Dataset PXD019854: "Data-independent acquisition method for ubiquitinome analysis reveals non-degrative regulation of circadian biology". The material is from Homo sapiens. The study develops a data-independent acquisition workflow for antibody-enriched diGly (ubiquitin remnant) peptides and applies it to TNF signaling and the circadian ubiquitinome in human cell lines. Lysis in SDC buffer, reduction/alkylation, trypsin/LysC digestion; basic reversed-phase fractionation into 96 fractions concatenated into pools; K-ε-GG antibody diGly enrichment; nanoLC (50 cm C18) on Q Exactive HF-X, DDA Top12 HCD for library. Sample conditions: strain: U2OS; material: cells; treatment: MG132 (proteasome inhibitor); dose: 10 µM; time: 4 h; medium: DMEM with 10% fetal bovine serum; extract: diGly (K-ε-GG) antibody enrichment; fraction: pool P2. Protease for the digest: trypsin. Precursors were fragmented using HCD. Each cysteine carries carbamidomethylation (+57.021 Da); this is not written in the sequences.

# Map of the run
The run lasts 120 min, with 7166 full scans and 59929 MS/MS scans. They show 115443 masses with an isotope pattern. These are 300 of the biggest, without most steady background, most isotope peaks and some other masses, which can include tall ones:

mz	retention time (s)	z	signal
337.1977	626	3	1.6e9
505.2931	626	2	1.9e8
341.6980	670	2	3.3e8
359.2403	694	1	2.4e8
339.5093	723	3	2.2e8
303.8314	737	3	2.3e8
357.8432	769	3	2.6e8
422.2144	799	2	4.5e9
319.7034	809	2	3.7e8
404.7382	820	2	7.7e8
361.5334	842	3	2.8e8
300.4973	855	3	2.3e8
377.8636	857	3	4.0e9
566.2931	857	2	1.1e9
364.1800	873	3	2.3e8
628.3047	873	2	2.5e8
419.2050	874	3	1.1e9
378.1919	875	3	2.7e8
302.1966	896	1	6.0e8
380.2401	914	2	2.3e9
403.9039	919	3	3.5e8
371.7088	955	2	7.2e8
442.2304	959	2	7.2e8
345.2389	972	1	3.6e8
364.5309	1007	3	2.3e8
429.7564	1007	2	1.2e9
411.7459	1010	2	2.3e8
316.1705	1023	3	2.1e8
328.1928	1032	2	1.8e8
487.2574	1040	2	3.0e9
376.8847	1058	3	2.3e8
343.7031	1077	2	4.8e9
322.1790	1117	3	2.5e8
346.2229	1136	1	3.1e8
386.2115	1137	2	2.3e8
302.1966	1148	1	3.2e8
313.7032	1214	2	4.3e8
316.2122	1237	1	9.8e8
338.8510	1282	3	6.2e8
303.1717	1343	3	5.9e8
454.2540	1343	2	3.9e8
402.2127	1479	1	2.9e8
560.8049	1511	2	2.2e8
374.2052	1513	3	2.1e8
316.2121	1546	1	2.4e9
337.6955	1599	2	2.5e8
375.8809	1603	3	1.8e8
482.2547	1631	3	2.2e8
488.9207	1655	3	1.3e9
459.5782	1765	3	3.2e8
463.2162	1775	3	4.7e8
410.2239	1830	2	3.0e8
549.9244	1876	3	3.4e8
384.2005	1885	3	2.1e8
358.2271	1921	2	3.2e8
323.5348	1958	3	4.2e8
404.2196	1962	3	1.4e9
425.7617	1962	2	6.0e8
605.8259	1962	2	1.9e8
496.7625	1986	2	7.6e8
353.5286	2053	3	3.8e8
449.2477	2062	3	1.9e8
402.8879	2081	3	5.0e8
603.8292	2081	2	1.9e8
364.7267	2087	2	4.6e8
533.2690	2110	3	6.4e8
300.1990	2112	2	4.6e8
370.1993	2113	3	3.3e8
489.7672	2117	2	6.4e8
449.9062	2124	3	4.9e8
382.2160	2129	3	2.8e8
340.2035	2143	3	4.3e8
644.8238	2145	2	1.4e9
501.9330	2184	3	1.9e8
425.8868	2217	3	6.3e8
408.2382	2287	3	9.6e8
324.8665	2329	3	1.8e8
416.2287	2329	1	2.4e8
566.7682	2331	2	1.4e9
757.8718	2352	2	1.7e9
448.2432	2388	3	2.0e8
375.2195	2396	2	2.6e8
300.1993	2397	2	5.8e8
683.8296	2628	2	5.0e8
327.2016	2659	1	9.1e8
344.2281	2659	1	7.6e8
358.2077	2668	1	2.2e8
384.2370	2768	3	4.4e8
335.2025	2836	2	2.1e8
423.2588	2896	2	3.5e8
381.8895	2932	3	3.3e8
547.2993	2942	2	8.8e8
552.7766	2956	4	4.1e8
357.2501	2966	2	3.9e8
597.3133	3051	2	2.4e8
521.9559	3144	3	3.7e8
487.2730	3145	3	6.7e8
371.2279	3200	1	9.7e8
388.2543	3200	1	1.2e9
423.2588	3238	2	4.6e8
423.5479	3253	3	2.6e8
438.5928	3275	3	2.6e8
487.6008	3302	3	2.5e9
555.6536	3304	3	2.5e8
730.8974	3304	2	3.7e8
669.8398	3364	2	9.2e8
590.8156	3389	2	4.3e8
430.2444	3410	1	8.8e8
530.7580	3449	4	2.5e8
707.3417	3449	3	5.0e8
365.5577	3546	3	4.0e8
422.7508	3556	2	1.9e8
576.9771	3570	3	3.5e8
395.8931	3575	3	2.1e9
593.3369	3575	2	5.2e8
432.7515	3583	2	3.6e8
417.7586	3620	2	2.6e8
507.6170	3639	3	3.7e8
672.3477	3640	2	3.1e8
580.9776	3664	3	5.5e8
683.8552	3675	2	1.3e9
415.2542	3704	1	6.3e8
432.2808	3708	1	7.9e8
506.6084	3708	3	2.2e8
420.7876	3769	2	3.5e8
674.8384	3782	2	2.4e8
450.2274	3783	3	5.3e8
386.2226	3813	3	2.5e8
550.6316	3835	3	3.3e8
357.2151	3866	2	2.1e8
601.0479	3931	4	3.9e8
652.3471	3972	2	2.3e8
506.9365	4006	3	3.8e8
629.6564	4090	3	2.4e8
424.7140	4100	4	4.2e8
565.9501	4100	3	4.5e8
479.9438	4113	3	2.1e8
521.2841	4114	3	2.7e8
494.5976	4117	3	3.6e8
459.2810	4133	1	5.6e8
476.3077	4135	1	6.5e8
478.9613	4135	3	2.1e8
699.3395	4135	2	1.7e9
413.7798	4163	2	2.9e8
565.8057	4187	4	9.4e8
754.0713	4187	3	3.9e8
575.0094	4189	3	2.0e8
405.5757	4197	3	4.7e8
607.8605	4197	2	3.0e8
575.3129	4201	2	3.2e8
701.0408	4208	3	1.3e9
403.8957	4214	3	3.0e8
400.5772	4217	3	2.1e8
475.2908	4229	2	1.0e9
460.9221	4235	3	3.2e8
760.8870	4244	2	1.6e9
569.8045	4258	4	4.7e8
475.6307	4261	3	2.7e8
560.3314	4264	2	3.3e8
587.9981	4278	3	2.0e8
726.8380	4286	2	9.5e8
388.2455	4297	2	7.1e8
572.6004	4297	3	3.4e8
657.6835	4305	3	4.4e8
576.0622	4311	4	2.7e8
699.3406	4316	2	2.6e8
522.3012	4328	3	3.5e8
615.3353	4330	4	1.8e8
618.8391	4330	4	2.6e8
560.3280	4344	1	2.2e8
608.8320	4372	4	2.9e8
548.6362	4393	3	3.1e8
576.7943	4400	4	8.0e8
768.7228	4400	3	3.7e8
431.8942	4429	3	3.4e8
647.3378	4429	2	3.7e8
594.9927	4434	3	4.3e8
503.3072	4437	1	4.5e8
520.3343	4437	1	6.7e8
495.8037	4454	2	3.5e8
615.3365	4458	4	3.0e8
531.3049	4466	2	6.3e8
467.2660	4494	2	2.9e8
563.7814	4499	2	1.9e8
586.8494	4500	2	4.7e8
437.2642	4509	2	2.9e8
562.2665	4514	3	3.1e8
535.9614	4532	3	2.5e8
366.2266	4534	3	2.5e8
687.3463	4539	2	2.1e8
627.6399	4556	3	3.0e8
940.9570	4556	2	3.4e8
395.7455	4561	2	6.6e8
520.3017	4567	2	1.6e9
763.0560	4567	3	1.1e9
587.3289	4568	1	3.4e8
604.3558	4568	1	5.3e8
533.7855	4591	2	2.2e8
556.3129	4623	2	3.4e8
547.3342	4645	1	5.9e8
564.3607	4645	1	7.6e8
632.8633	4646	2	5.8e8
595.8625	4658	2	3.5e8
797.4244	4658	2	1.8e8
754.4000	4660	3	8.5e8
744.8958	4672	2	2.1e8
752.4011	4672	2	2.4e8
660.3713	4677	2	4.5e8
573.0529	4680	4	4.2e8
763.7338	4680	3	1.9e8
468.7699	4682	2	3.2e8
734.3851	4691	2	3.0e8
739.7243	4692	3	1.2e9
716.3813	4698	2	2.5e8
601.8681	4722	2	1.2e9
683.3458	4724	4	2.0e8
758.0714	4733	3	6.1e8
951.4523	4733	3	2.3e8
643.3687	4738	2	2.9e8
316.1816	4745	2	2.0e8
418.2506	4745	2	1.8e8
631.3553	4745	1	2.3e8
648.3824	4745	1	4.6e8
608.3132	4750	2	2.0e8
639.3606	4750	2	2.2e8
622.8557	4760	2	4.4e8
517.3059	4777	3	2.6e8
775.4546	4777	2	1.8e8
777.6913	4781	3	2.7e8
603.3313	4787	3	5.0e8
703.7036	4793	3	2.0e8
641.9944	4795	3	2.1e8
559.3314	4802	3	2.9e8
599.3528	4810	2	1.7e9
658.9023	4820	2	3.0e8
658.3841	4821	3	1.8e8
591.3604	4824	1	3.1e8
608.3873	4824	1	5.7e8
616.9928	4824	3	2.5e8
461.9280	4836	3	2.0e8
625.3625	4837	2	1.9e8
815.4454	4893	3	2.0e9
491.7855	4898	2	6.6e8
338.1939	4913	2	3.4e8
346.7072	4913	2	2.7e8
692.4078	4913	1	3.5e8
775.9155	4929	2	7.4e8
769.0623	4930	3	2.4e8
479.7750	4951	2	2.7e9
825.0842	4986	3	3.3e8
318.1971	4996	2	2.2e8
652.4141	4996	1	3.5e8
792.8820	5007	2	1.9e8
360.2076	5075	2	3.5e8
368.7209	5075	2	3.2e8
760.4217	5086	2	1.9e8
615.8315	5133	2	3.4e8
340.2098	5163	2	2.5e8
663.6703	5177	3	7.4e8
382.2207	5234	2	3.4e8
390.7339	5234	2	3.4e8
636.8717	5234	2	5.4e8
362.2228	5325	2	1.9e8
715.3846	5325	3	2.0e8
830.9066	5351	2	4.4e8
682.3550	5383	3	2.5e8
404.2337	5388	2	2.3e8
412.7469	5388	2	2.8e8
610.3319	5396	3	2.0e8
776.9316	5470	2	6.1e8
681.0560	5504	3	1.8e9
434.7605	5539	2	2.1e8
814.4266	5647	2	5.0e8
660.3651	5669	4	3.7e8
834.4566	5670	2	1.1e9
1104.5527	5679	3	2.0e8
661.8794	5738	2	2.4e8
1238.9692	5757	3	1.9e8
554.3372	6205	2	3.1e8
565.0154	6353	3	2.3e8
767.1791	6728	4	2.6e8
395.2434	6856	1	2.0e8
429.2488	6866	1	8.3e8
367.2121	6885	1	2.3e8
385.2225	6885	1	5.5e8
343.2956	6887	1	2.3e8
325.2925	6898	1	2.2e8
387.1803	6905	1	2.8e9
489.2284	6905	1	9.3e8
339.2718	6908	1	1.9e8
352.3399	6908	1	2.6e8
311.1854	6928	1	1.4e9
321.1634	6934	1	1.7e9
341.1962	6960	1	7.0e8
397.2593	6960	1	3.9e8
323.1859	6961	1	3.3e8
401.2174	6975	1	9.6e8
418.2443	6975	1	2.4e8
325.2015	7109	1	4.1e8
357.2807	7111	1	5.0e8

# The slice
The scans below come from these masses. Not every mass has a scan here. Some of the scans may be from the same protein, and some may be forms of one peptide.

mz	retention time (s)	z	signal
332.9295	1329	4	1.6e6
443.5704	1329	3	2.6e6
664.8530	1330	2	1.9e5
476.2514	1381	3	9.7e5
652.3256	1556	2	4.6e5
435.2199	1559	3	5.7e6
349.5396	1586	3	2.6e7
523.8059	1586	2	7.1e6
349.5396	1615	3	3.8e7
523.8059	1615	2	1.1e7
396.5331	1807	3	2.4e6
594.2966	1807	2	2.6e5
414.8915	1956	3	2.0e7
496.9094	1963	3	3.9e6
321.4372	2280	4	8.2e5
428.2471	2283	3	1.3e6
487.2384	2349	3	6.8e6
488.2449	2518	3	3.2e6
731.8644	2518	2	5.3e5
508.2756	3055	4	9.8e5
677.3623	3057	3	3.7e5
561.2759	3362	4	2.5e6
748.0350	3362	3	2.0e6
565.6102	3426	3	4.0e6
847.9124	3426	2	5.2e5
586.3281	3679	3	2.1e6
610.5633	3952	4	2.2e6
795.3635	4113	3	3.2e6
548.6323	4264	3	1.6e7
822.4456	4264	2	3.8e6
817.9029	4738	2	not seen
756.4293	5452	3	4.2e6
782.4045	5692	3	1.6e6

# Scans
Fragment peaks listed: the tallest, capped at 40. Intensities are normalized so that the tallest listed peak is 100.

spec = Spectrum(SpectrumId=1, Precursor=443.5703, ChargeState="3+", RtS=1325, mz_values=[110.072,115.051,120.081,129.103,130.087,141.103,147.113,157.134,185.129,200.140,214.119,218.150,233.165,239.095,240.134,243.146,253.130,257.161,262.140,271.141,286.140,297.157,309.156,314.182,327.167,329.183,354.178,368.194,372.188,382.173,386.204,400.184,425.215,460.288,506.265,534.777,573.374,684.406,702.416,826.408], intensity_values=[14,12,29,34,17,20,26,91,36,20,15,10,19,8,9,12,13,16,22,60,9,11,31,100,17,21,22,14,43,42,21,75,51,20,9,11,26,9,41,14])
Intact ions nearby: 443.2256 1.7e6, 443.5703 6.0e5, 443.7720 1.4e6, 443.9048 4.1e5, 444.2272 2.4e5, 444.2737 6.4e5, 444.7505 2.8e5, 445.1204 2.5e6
Top candidate: IFK(gg)ANHLEDK
Probability correct: 90%
Also possible: none in contention
From: Protein arginine N-methyltransferase 7 (PRMT7, Q9NVM4)
Peak identities:
  147.113 y1
  262.140 y2
  826.408 y7
  534.777 y8++
  129.103 y1-H2O
  130.087 y1-NH3
  243.146 b2-H2O
  233.165 a2
  110.072 imm. H
  120.081 imm. F

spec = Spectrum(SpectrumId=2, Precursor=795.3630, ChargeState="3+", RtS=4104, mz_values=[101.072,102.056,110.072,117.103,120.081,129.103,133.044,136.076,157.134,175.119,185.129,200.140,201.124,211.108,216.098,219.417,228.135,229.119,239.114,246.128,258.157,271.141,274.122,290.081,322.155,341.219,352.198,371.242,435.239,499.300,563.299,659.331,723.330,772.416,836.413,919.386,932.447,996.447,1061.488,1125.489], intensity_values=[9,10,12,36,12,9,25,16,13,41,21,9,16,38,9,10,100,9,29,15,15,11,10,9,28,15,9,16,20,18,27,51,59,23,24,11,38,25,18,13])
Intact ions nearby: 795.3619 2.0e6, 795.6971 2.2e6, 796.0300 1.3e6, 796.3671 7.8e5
Top candidate: VQLK(gg)DM(ox)GEDLECLCQIM(ox)R
Probability correct: 99%
Also possible: none in contention
From: Eukaryotic translation initiation factor 4 gamma 2 (EIF4G2, P78344)
Peak identities:
  175.119 y1
  322.155 y2
  435.239 y3
  563.299 y4
  723.330 y5
  836.413 y6
  996.447 y7
  1125.489 y8
  228.135 b2
  341.219 b3
  258.157 y2-CH4SO
  371.242 y3-CH4SO
  499.300 y4-CH4SO
  659.331 y5-CH4SO
  772.416 y6-CH4SO
  932.447 y7-CH4SO
  1061.488 y8-CH4SO
  211.108 b2-NH3
  200.140 a2
  201.124 int DL-CO
  229.119 int DL
  246.128 int CL-CO
  274.122 int CL
  290.081 int EC
  101.072 imm. Q
  102.056 imm. E
  133.044 imm. C(cam)

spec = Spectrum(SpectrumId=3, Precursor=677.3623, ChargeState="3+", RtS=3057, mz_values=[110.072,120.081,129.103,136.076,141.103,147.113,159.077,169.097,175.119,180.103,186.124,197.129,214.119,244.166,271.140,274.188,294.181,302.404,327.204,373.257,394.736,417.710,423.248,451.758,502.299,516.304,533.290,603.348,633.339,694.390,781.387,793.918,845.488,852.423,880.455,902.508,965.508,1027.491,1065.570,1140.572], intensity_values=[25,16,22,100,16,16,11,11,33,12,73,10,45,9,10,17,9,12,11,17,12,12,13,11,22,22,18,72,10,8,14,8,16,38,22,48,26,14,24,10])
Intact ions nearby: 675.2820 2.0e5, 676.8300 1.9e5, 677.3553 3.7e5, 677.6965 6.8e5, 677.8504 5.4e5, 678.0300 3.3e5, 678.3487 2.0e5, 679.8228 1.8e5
Top candidate: TGTALHEAALYGK(gg)TEVVR
Probability correct: 99%
Also possible: none in contention
From: Caskin-2 (CASKIN2, Q8WXE0)
Peak identities:
  175.119 y1
  274.188 y2
  373.257 y3
  502.299 y4
  603.348 y5
  845.488 y6
  423.248 y6++
  902.508 y7
  451.758 y7++
  1065.570 y8
  533.290 y8++
  793.918 y13++
  159.077 b2
  781.387 b8
  852.423 b9
  965.508 b10
  417.710 b9-H2O++
  110.072 imm. H
  136.076 imm. Y

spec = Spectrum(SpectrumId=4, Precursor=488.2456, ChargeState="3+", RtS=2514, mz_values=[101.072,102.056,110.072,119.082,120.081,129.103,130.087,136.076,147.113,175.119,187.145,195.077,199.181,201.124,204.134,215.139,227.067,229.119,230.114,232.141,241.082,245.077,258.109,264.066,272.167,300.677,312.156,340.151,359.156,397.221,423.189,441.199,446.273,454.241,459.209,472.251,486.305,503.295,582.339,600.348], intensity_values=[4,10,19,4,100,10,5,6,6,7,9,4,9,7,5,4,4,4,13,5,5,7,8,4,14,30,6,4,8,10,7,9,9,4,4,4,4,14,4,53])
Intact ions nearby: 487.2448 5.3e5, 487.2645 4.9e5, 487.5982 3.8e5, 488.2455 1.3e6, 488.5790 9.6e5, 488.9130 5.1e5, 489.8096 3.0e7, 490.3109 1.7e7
Top candidate: EDITQEFPGK(gg)GK
Probability correct: 99%
Also possible: none in contention
From: Eukaryotic translation initiation factor 4 gamma 2 (EIF4G2, P78344)
Peak identities:
  147.113 y1
  204.134 y2
  446.273 y3
  503.295 y4
  600.348 y5
  300.677 y5++
  245.077 b2
  459.209 b4
  129.103 y1-H2O
  130.087 y1-NH3
  227.067 b2-H2O
  340.151 b3-H2O
  441.199 b4-H2O
  102.056 a1
  187.145 int IT-CO
  201.124 int DI-CO
  215.139 int IT
  229.119 int DI
  230.114 int TQ
  258.109 int QE
  359.156 int TQE
  397.221 int PGK(gg)
  454.241 int PGK(gg)G
  101.072 imm. Q
  120.081 imm. F

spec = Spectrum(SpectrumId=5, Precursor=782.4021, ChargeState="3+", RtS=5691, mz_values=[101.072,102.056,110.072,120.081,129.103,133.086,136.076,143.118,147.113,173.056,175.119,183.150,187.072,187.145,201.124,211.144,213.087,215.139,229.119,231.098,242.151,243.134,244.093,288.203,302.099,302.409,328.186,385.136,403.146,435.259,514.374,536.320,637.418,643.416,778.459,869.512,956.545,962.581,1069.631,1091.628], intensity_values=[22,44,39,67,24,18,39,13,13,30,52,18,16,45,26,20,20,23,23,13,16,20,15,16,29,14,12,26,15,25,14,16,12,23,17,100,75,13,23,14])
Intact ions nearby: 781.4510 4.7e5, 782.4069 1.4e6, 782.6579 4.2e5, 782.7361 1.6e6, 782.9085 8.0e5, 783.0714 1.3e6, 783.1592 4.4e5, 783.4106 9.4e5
Top candidate: DGETLEELM(ox)K(gg)LSPEELLLR
Probability correct: 99%
Also possible: none in contention
From: Plastin-3 (PLS3, P13797)
Peak identities:
  175.119 y1
  288.203 y2
  514.374 y4
  643.416 y5
  869.512 y7
  435.259 y7++
  956.545 y8
  1069.631 y9
  173.056 b2
  302.099 b3
  403.146 b4
  385.136 b4-H2O
  187.072 int GE
  187.145 int TL-CO
  201.124 int LS
  213.087 int ET-H2O
  215.139 int TL
  231.098 int ET
  243.134 int LE
  102.056 imm. E

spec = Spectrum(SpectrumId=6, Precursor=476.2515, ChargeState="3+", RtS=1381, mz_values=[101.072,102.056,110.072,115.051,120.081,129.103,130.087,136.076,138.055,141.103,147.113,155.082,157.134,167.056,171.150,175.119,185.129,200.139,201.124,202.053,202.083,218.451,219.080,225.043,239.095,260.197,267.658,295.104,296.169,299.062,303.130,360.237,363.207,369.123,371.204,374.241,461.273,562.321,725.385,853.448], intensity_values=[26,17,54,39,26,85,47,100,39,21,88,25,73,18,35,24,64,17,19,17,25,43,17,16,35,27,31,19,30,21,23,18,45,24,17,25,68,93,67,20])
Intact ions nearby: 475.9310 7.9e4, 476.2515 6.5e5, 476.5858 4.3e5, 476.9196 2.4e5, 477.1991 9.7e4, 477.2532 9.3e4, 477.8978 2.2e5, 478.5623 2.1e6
Top candidate: IAM(ox)K(gg)QYTSNIK
Probability correct: 99%
Also possible: none in contention
From: SEC14-like protein 1 (SEC14L1, Q92503)
Peak identities:
  147.113 y1
  260.197 y2
  374.241 y3
  461.273 y4
  562.321 y5
  725.385 y6
  853.448 y7
  185.129 b2
  129.103 y1-H2O
  130.087 y1-NH3
  157.134 a2
  202.083 int SN
  219.080 int AM(ox)
  303.130 int TSN
  371.204 int K(gg)Q
  101.072 imm. Q
  136.076 imm. Y

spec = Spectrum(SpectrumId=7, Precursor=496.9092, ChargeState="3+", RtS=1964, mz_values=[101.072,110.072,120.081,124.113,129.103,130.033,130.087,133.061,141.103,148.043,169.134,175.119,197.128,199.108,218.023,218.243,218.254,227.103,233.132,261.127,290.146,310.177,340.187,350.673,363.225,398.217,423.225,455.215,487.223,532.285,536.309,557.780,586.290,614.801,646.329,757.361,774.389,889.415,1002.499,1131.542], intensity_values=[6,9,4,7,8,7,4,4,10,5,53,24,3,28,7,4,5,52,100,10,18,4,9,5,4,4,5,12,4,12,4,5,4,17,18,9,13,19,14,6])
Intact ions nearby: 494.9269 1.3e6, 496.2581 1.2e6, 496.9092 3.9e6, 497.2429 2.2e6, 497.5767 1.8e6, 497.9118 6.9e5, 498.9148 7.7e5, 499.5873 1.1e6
Top candidate: M(ox)LPEIDQNK(gg)DR
Probability correct: 99%
Also possible: none in contention
From: Eukaryotic translation initiation factor 4 gamma 2 (EIF4G2, P78344)
Peak identities:
  175.119 y1
  290.146 y2
  532.285 y3
  646.329 y4
  774.389 y5
  889.415 y6
  1002.499 y7
  1131.542 y8
  614.801 y9++
  261.127 b2
  487.223 b4
  757.361 y5-NH3
  197.128 b2-CH4SO
  423.225 b4-CH4SO
  536.309 b5-CH4SO
  233.132 a2
  199.108 int PE-CO
  227.103 int PE
  340.187 int LPE
  455.215 int PEID
  101.072 imm. Q

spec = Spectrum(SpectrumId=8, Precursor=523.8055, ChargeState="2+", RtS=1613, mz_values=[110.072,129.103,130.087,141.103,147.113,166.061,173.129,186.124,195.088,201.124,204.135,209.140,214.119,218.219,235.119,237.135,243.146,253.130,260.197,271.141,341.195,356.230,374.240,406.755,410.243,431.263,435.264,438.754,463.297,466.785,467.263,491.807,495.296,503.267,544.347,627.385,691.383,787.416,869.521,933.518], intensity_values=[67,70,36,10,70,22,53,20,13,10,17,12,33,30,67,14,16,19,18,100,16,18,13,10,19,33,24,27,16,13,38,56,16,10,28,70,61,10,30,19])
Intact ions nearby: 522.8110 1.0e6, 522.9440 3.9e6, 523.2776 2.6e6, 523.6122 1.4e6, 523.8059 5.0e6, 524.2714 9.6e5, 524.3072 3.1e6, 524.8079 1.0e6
Top candidate: IK(gg)M(ox)LGNIK
Probability correct: 99%
Also possible: none in contention
From: Eukaryotic translation initiation factor 4 gamma 2 (EIF4G2, P78344)
Peak identities:
  147.113 y1
  260.197 y2
  374.240 y3
  431.263 y4
  544.347 y5
  691.383 y6
  933.518 y7
  467.263 y7++
  356.230 b2
  503.267 b3
  787.416 b6
  129.103 y1-H2O
  130.087 y1-NH3
  627.385 y6-CH4SO
  869.521 y7-CH4SO
  435.264 y7-CH4SO++
  491.807 parent-CH4SO++

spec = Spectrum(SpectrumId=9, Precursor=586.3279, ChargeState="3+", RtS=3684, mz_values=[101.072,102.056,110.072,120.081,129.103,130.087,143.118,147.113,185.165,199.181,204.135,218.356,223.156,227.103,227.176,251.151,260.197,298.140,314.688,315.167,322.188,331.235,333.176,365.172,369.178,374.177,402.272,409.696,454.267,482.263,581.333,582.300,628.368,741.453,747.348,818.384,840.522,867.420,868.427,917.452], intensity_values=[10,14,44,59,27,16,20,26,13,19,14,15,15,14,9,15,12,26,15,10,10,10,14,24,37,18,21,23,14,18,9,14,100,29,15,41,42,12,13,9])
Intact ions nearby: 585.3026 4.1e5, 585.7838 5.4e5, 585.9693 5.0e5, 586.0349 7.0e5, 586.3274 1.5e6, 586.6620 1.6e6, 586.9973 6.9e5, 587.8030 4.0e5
Top candidate: K(gg)QAASM(ox)AVVIPEAALK
Probability correct: 99%
Also possible: none in contention
From: SEC14-like protein 1 (SEC14L1, Q92503)
Peak identities:
  147.113 y1
  260.197 y2
  331.235 y3
  402.272 y4
  628.368 y6
  314.688 y6++
  741.453 y7
  840.522 y8
  747.348 b6
  374.177 b6++
  818.384 b7
  409.696 b7++
  917.452 b8
  129.103 y1-H2O
  130.087 y1-NH3
  582.300 b5-H2O
  365.172 b6-H2O++
  227.103 int PE
  298.140 int PEA
  369.178 int PEAA
  482.263 int PEAAL
  101.072 imm. Q
  102.056 imm. E

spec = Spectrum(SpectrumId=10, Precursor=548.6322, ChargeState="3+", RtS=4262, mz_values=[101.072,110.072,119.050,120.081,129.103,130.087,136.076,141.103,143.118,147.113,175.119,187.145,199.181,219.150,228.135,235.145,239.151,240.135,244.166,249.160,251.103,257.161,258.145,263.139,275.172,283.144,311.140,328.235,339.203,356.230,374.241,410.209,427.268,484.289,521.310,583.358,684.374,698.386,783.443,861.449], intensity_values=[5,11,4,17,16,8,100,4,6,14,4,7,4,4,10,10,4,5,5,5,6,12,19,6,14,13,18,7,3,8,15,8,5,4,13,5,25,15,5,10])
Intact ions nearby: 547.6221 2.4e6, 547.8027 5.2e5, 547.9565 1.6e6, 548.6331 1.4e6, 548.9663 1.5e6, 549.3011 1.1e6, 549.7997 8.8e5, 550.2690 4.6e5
Top candidate: K(gg)IAGVDYVYFVQK
Probability correct: 99%
Also possible: none in contention
From: SEC14-like protein 1 (SEC14L1, Q92503)
Peak identities:
  147.113 y1
  275.172 y2
  374.241 y3
  521.310 y4
  684.374 y5
  783.443 y6
  356.230 b2
  427.268 b3
  484.289 b4
  583.358 b5
  698.386 b6
  861.449 b7
  129.103 y1-H2O
  130.087 y1-NH3
  257.161 y2-H2O
  258.145 y2-NH3
  339.203 b2-NH3
  328.235 a2
  228.135 int VQ
  235.145 int YV-CO
  263.139 int YV
  283.144 int YF-CO
  311.140 int YF
  410.209 int VYF
  101.072 imm. Q
  120.081 imm. F
  136.076 imm. Y

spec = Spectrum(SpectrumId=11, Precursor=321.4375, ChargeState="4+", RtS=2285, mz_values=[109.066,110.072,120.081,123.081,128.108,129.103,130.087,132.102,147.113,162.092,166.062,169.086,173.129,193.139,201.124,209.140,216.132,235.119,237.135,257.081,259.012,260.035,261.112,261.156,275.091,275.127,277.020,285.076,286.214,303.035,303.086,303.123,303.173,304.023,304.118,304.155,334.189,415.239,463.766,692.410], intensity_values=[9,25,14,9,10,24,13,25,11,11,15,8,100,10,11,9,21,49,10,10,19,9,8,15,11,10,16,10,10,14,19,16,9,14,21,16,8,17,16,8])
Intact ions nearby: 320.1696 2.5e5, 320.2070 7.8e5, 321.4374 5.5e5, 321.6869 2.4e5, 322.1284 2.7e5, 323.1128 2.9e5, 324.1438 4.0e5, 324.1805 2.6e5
Top candidate: SIVPHVFK(gg)NK
Probability correct: 90%
Also possible: none in contention
From: Ubiquitin carboxyl-terminal hydrolase 11 (USP11, P51784)
Peak identities:
  147.113 y1
  261.156 y2
  201.124 b2
  129.103 y1-H2O
  130.087 y1-NH3
  173.129 a2
  334.189 int VPH
  110.072 imm. H
  120.081 imm. F

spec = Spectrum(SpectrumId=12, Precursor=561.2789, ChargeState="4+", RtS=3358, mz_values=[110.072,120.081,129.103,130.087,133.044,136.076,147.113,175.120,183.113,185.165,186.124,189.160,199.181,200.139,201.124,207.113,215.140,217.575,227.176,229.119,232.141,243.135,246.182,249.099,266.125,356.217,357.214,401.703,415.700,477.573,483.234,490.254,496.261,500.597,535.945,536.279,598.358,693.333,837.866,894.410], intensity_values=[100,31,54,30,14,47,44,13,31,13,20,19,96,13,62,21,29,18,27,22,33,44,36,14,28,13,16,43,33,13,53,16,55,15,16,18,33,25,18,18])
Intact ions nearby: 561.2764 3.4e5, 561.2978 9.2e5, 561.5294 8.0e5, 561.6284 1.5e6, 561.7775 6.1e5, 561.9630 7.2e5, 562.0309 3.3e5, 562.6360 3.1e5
Top candidate: IIEVLCK(gg)EHECNIDEVK
Probability correct: 90%
Also possible: none in contention
From: Retinoblastoma-associated protein (RB1, P06400)
Peak identities:
  147.113 y1
  246.182 y2
  490.254 y4
  837.866 y12++
  894.410 y13++
  227.176 b2
  356.217 b3
  129.103 y1-H2O
  130.087 y1-NH3
  357.214 y3-H2O
  199.181 a2
  110.072 imm. H
  133.044 imm. C(cam)

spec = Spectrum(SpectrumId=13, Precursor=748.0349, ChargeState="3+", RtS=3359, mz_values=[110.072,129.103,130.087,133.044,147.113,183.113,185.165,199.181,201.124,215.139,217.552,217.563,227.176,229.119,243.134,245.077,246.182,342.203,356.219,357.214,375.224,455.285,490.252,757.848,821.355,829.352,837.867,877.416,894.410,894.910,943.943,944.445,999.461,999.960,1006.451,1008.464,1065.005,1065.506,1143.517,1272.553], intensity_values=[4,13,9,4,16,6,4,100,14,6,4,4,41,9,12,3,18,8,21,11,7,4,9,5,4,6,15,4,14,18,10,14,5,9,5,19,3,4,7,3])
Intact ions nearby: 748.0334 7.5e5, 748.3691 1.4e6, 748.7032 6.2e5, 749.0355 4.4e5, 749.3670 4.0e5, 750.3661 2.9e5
The same neutral mass as scan 12, in a different charge state and at about the same time. The peaks in common include scan 12's b2, b3, y1, y2, y4, y12++ and y13++.
Top candidate: IIEVLCK(gg)EHECNIDEVK
Probability correct: 99%
Also possible: none in contention
From: Retinoblastoma-associated protein (RB1, P06400)
Peak identities:
  147.113 y1
  246.182 y2
  375.224 y3
  490.252 y4
  877.416 y7
  1006.451 y8
  1143.517 y9
  1272.553 y10
  757.848 y11++
  837.867 y12++
  894.410 y13++
  943.943 y14++
  1008.464 y15++
  1065.005 y16++
  227.176 b2
  356.219 b3
  455.285 b4
  129.103 y1-H2O
  130.087 y1-NH3
  357.214 y3-H2O
  829.352 y12-NH3++
  999.461 y15-H2O++
  999.960 y15-NH3++
  199.181 a2
  201.124 int EV-CO
  215.139 int IE-CO
  229.119 int EV
  243.134 int IE
  245.077 int DE
  342.203 int IEV
  110.072 imm. H
  133.044 imm. C(cam)
  894.910 y13++ M+1
  944.445 y14++ M+1
  1065.506 y16++ M+1

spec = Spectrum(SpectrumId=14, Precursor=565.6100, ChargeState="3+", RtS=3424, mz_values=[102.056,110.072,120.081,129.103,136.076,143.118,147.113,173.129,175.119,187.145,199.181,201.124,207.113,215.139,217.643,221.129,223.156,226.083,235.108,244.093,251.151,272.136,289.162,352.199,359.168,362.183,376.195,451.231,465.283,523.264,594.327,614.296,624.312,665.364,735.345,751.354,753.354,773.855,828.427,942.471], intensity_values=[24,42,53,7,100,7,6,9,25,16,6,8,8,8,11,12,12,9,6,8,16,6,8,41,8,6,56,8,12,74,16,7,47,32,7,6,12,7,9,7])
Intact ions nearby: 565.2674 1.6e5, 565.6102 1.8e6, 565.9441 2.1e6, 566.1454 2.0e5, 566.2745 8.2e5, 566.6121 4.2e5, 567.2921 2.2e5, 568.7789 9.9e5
Top candidate: TLHIEAYNETFSNR
Probability correct: 99%
Also possible: none in contention
From: SEC14-like protein 1 (SEC14L1, Q92503)
Peak identities:
  175.119 y1
  289.162 y2
  376.195 y3
  523.264 y4
  624.312 y5
  753.354 y6
  215.139 b2
  352.199 b3
  465.283 b4
  594.327 b5
  665.364 b6
  828.427 b7
  942.471 b8
  272.136 y2-NH3
  359.168 y3-NH3
  735.345 y6-H2O
  187.145 a2
  207.113 int AY-CO
  223.156 int LH-CO
  226.083 int NE-H2O
  235.108 int AY
  244.093 int NE
  251.151 int LH
  451.231 int HIEA
  102.056 imm. E
  110.072 imm. H
  120.081 imm. F
  136.076 imm. Y

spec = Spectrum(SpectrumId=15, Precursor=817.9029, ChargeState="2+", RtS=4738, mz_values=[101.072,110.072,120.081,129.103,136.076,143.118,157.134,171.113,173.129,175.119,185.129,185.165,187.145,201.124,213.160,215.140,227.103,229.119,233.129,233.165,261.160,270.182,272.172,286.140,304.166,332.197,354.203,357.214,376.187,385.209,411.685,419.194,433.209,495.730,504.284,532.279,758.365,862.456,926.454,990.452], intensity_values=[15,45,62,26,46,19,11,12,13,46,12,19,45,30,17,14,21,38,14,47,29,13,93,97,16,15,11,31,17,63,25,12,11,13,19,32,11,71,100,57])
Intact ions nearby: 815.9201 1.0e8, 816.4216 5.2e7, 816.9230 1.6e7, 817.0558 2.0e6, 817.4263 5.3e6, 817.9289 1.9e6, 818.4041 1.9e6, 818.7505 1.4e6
Top candidate: DLGVFIPAPM(ox)AQGM(ox)R
Probability correct: 55%
Also possible: none in contention
From: Eukaryotic translation initiation factor 4 gamma 2 (EIF4G2, P78344), if the peptide is right
Peak identities:
  175.119 y1
  411.685 y7++
  990.452 y9
  495.730 y9++
  229.119 b2
  286.140 b3
  385.209 b4
  532.279 b5
  758.365 y7-CH4SO
  926.454 y9-CH4SO
  201.124 a2
  357.214 a4
  504.284 a5
  270.182 int LGV
  304.166 int GVF
  101.072 imm. Q
  120.081 imm. F

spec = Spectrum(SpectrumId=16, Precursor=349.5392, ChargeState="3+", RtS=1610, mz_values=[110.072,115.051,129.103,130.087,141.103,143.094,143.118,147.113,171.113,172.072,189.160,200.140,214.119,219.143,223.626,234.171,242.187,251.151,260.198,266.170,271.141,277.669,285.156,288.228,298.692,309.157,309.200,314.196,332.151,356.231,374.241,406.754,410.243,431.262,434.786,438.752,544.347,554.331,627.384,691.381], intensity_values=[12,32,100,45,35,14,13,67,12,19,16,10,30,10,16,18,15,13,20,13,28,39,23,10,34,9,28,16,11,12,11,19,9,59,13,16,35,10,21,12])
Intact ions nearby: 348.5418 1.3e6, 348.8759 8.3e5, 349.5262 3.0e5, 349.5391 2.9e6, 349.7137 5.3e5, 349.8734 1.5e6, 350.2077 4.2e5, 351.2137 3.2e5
Same neutral mass as scan 8, in a different charge state and at about the same time. Recurring here: scan 8's b2, y1, y2, y3, y4, y5 and y6.
Top candidate: IK(gg)M(ox)LGNIK
Probability correct: 99%
Also possible: none in contention
From: Eukaryotic translation initiation factor 4 gamma 2 (EIF4G2, P78344)
Peak identities:
  147.113 y1
  260.198 y2
  374.241 y3
  431.262 y4
  544.347 y5
  691.381 y6
  356.231 b2
  129.103 y1-H2O
  130.087 y1-NH3
  242.187 y2-H2O
  627.384 y6-CH4SO
  285.156 int LGN

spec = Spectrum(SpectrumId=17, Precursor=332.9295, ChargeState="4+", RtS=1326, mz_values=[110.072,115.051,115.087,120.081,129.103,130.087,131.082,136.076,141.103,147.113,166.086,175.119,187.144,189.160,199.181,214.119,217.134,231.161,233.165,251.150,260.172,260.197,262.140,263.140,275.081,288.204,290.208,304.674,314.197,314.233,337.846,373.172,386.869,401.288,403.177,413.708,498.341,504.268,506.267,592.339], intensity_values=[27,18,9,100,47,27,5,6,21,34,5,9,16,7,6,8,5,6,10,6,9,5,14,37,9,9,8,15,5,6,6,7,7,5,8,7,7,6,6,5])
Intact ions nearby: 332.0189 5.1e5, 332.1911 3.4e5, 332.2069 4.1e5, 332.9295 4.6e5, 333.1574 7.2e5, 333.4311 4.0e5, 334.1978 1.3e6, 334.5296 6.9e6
Top candidate: IFK(gg)ANHLEDK
Probability correct: 90%
Also possible: none in contention
From: Protein arginine N-methyltransferase 7 (PRMT7, Q9NVM4)
Peak identities:
  147.113 y1
  262.140 y2
  504.268 y4
  413.708 y7++
  129.103 y1-H2O
  130.087 y1-NH3
  373.172 y3-H2O
  233.165 a2
  251.150 int HL
  110.072 imm. H
  120.081 imm. F

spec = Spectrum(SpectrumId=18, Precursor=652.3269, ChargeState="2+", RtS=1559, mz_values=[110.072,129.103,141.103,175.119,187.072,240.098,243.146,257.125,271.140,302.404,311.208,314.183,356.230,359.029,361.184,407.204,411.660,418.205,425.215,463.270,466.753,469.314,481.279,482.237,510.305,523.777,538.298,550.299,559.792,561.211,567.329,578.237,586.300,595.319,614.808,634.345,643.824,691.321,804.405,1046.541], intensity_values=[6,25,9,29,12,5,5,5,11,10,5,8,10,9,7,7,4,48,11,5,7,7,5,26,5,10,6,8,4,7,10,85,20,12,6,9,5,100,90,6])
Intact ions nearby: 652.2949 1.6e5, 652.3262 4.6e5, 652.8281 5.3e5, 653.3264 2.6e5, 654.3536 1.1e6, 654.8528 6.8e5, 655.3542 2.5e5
Top candidate: EGAK(gg)LLCGGER
Probability correct: 99%
Also possible: none in contention
From: Aldehyde dehydrogenase X, mitochondrial (ALDH1B1, P30837)
Peak identities:
  175.119 y1
  361.184 y3
  418.205 y4
  578.237 y5
  691.321 y6
  804.405 y7
  1046.541 y8
  523.777 y8++
  187.072 b2
  561.211 y5-NH3
  240.098 b3-H2O
  482.237 b4-H2O
  595.319 b5-H2O
  314.183 int AK(gg)
  356.230 int K(gg)L
  469.314 int K(gg)LL

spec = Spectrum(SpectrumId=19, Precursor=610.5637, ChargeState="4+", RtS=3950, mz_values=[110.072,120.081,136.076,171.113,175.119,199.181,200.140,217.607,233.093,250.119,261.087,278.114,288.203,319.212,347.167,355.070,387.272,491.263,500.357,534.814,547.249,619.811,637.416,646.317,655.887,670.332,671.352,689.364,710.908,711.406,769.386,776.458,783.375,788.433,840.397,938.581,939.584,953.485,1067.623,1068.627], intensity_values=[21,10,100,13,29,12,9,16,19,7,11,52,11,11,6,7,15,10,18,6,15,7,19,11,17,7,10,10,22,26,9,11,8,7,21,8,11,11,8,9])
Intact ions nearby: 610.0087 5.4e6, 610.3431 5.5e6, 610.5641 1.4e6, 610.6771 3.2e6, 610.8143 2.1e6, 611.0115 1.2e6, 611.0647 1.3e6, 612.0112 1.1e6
Top candidate: K(gg)TFPTVNPTTGEVIGHVAEGDR
Probability correct: 99%
Also possible: none in contention
From: Aldehyde dehydrogenase X, mitochondrial (ALDH1B1, P30837)
Peak identities:
  175.119 y1
  347.167 y3
  547.249 y5
  646.317 y6
  783.375 y7
  840.397 y8
  953.485 y9
  619.811 y12++
  670.332 y13++
  769.386 y15++
  491.263 b3
  689.364 b5
  788.433 b6
  671.352 b5-H2O
  110.072 imm. H
  120.081 imm. F

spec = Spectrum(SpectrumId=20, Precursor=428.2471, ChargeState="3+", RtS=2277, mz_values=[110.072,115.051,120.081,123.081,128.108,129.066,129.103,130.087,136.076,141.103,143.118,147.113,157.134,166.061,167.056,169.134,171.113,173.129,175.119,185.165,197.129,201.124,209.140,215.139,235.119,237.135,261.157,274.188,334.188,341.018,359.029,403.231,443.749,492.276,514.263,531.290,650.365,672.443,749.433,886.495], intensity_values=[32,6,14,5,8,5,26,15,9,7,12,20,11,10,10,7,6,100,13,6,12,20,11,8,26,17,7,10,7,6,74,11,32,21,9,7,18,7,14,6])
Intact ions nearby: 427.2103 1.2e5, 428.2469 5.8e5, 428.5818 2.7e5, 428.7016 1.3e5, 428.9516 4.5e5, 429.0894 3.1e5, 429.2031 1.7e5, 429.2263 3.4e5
Same neutral mass as scan 11, in a different charge state and at about the same time. Shared peaks include that scan's b2, y1 and y2.
Top candidate: SIVPHVFK(gg)NK
Probability correct: 99%
Also possible: none in contention
From: Ubiquitin carboxyl-terminal hydrolase 11 (USP11, P51784)
Peak identities:
  147.113 y1
  261.157 y2
  650.365 y4
  749.433 y5
  886.495 y6
  443.749 y6++
  492.276 y7++
  201.124 b2
  129.103 y1-H2O
  130.087 y1-NH3
  173.129 a2
  169.134 int VP-CO
  197.129 int VP
  209.140 int HV-CO
  235.119 int PH
  237.135 int HV
  334.188 int VPH
  110.072 imm. H
  120.081 imm. F

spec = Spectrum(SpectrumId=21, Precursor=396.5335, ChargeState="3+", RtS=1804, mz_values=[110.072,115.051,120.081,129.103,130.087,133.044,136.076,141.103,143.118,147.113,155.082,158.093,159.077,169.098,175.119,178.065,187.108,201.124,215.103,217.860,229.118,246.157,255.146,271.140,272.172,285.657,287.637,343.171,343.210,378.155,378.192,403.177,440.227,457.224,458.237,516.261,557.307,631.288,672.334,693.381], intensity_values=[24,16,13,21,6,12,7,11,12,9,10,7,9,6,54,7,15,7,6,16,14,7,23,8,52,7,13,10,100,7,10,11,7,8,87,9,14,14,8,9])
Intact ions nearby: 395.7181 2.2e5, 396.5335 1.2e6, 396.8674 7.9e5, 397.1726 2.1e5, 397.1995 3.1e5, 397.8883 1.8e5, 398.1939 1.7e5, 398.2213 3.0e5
Top candidate: CK(gg)LDVDAPR
Probability correct: 99%
Also possible: none in contention
From: SEC14-like protein 1 (SEC14L1, Q92503)
Peak identities:
  175.119 y1
  272.172 y2
  343.210 y3
  458.237 y4
  557.307 y5
  672.334 y6
  403.177 b2
  516.261 b3
  631.288 b4
  158.093 y1-NH3
  255.146 y2-NH3
  440.227 y4-H2O
  133.044 a1
  141.103 int AP-CO
  169.098 int AP
  187.108 int DV-CO
  201.124 int LD-CO
  215.103 int DV
  229.118 int LD

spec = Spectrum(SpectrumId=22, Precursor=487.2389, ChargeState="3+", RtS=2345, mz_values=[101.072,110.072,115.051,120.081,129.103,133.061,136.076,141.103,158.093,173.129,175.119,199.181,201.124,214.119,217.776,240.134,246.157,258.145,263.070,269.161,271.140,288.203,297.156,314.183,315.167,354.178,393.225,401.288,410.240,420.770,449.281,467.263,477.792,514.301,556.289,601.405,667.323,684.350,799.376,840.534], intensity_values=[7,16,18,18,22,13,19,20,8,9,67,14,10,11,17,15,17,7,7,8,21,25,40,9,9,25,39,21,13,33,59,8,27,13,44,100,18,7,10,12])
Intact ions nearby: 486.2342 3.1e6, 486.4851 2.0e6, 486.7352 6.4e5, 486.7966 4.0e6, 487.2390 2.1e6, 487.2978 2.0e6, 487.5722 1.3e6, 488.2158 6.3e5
Top candidate: AK(gg)SLM(ox)DQYFAR
Probability correct: 99%
Also possible: none in contention
From: Eukaryotic translation initiation factor 4 gamma 2 (EIF4G2, P78344)
Peak identities:
  175.119 y1
  246.157 y2
  393.225 y3
  556.289 y4
  684.350 y5
  799.376 y6
  314.183 b2
  514.301 b4
  158.093 y1-NH3
  667.323 y5-NH3
  297.156 b2-NH3
  101.072 imm. Q
  120.081 imm. F
  136.076 imm. Y

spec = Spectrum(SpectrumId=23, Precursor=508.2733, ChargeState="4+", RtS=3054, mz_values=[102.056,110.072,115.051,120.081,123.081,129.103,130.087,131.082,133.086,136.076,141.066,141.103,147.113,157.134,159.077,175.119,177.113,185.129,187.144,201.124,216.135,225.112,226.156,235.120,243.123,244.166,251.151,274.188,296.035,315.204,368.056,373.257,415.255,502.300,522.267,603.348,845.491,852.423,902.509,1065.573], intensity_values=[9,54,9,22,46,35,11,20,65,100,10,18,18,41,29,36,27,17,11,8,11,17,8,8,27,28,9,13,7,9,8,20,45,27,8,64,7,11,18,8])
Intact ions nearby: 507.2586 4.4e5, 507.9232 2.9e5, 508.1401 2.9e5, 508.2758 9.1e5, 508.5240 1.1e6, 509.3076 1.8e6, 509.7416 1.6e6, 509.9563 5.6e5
The same neutral mass as scan 3, at another charge and at about the same time. Shared peaks include scan 3's y1, y2, y3, y4, y5, y6, y7 and y8.
Top candidate: TGTALHEAALYGK(gg)TEVVR
Probability correct: 99%
Also possible: none in contention
From: Caskin-2 (CASKIN2, Q8WXE0)
Peak identities:
  175.119 y1
  274.188 y2
  373.257 y3
  502.300 y4
  603.348 y5
  845.491 y6
  902.509 y7
  1065.573 y8
  159.077 b2
  852.423 b9
  141.066 b2-H2O
  131.082 a2
  157.134 int AL-CO
  185.129 int AL
  251.151 int LH
  102.056 imm. E
  110.072 imm. H
  136.076 imm. Y

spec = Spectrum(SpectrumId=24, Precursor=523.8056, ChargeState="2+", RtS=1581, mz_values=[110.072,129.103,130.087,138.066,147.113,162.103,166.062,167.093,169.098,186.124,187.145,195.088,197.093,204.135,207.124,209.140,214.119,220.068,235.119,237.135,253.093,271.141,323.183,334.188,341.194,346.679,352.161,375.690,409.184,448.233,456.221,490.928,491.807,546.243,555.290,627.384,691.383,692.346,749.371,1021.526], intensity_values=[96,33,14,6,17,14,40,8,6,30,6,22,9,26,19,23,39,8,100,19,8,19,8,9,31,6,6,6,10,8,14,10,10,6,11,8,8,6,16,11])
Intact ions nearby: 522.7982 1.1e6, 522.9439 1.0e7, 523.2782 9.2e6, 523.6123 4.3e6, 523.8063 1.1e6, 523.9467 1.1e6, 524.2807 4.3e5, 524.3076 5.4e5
Top candidate: IK(gg)M(ox)LGNIK
Probability correct: 90%
Also possible: none in contention
From: Eukaryotic translation initiation factor 4 gamma 2 (EIF4G2, P78344)
Peak identities:
  147.113 y1
  691.383 y6
  129.103 y1-H2O
  130.087 y1-NH3
  627.384 y6-CH4SO
  491.807 parent-CH4SO++

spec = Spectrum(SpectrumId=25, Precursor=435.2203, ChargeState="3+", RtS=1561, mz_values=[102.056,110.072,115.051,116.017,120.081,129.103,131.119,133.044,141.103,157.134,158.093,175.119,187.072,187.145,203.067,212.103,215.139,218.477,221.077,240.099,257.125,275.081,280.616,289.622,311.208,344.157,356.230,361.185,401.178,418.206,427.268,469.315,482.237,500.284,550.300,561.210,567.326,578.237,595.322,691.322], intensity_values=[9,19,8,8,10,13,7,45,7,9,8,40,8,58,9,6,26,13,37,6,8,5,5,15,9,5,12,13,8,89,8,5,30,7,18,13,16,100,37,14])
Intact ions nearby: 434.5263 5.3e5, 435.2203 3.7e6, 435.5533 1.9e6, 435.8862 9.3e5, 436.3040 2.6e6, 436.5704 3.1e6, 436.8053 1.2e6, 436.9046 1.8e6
The same neutral mass as scan 18, at another charge and at about the same time. Recurring here: scan 18's b2, y1, y3, y4, y5 and y6.
Top candidate: EGAK(gg)LLCGGER
Probability correct: 99%
Also possible: none in contention
From: Aldehyde dehydrogenase X, mitochondrial (ALDH1B1, P30837)
Peak identities:
  175.119 y1
  361.185 y3
  418.206 y4
  578.237 y5
  289.622 y5++
  691.322 y6
  187.072 b2
  158.093 y1-NH3
  344.157 y3-NH3
  401.178 y4-NH3
  561.210 y5-NH3
  280.616 y5-H2O++
  240.099 b3-H2O
  482.237 b4-H2O
  595.322 b5-H2O
  102.056 a1
  115.051 int GG
  275.081 int CGG
  356.230 int K(gg)L
  427.268 int AK(gg)L
  469.315 int K(gg)LL
  133.044 imm. C(cam)

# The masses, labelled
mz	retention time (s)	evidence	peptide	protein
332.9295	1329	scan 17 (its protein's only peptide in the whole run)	IFK(gg)ANHLEDK	PRMT7 (rests on one peptide)
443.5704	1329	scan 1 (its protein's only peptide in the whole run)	IFK(gg)ANHLEDK	PRMT7 (rests on one peptide)
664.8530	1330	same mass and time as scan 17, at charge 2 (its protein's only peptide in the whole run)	IFK(gg)ANHLEDK	PRMT7 (rests on one peptide)
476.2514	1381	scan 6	IAM(ox)K(gg)QYTSNIK	SEC14L1
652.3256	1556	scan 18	EGAK(gg)LLCGGER	ALDH1B1
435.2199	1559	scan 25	EGAK(gg)LLCGGER	ALDH1B1
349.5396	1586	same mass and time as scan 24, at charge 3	IK(gg)M(ox)LGNIK	EIF4G2
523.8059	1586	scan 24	IK(gg)M(ox)LGNIK	EIF4G2
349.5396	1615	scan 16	IK(gg)M(ox)LGNIK	EIF4G2
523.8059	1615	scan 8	IK(gg)M(ox)LGNIK	EIF4G2
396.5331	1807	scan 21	CK(gg)LDVDAPR	SEC14L1
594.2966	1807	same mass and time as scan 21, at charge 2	CK(gg)LDVDAPR	SEC14L1
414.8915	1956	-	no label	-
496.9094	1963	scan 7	M(ox)LPEIDQNK(gg)DR	EIF4G2
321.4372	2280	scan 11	SIVPHVFK(gg)NK	USP11
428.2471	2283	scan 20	SIVPHVFK(gg)NK	USP11
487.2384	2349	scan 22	AK(gg)SLM(ox)DQYFAR	EIF4G2
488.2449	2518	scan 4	EDITQEFPGK(gg)GK	EIF4G2
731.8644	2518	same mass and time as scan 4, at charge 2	EDITQEFPGK(gg)GK	EIF4G2
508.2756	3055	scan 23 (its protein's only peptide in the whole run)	TGTALHEAALYGK(gg)TEVVR	CASKIN2 (rests on one peptide)
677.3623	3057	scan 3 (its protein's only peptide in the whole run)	TGTALHEAALYGK(gg)TEVVR	CASKIN2 (rests on one peptide)
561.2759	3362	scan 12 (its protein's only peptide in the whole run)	IIEVLCK(gg)EHECNIDEVK	RB1 (rests on one peptide)
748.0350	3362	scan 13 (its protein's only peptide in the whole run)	IIEVLCK(gg)EHECNIDEVK	RB1 (rests on one peptide)
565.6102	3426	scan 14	TLHIEAYNETFSNR	SEC14L1
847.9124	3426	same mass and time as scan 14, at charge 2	TLHIEAYNETFSNR	SEC14L1
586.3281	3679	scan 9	K(gg)QAASM(ox)AVVIPEAALK	SEC14L1
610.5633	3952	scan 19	K(gg)TFPTVNPTTGEVIGHVAEGDR	ALDH1B1
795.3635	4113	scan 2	VQLK(gg)DM(ox)GEDLECLCQIM(ox)R	EIF4G2
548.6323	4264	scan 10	K(gg)IAGVDYVYFVQK	SEC14L1
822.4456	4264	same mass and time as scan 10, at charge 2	K(gg)IAGVDYVYFVQK	SEC14L1
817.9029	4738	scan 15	DLGVFIPAPM(ox)AQGM(ox)R (uncertain)	EIF4G2, if the peptide is right
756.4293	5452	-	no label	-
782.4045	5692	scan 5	DGETLEELM(ox)K(gg)LSPEELLLR	PLS3

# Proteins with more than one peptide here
- Scans 2, 4, 7, 8, 16, 22 and 24: 5 peptides of Eukaryotic translation initiation factor 4 gamma 2 (EIF4G2, P78344). These scans cover residues 205-212, 242-259, 270-280, 704-714 and 871-882 of its 907 residues. Scan 15 may belong here too.
- Scans 6, 9, 10, 14 and 21: 5 peptides of SEC14-like protein 1 (SEC14L1, Q92503). These scans cover residues 59-67, 71-83, 92-105, 147-157 and 199-214 of its 715 residues.
- Scans 18, 19 and 25: 2 peptides of Aldehyde dehydrogenase X, mitochondrial (ALDH1B1, P30837). These scans cover residues 52-73 and 380-390 of its 517 residues.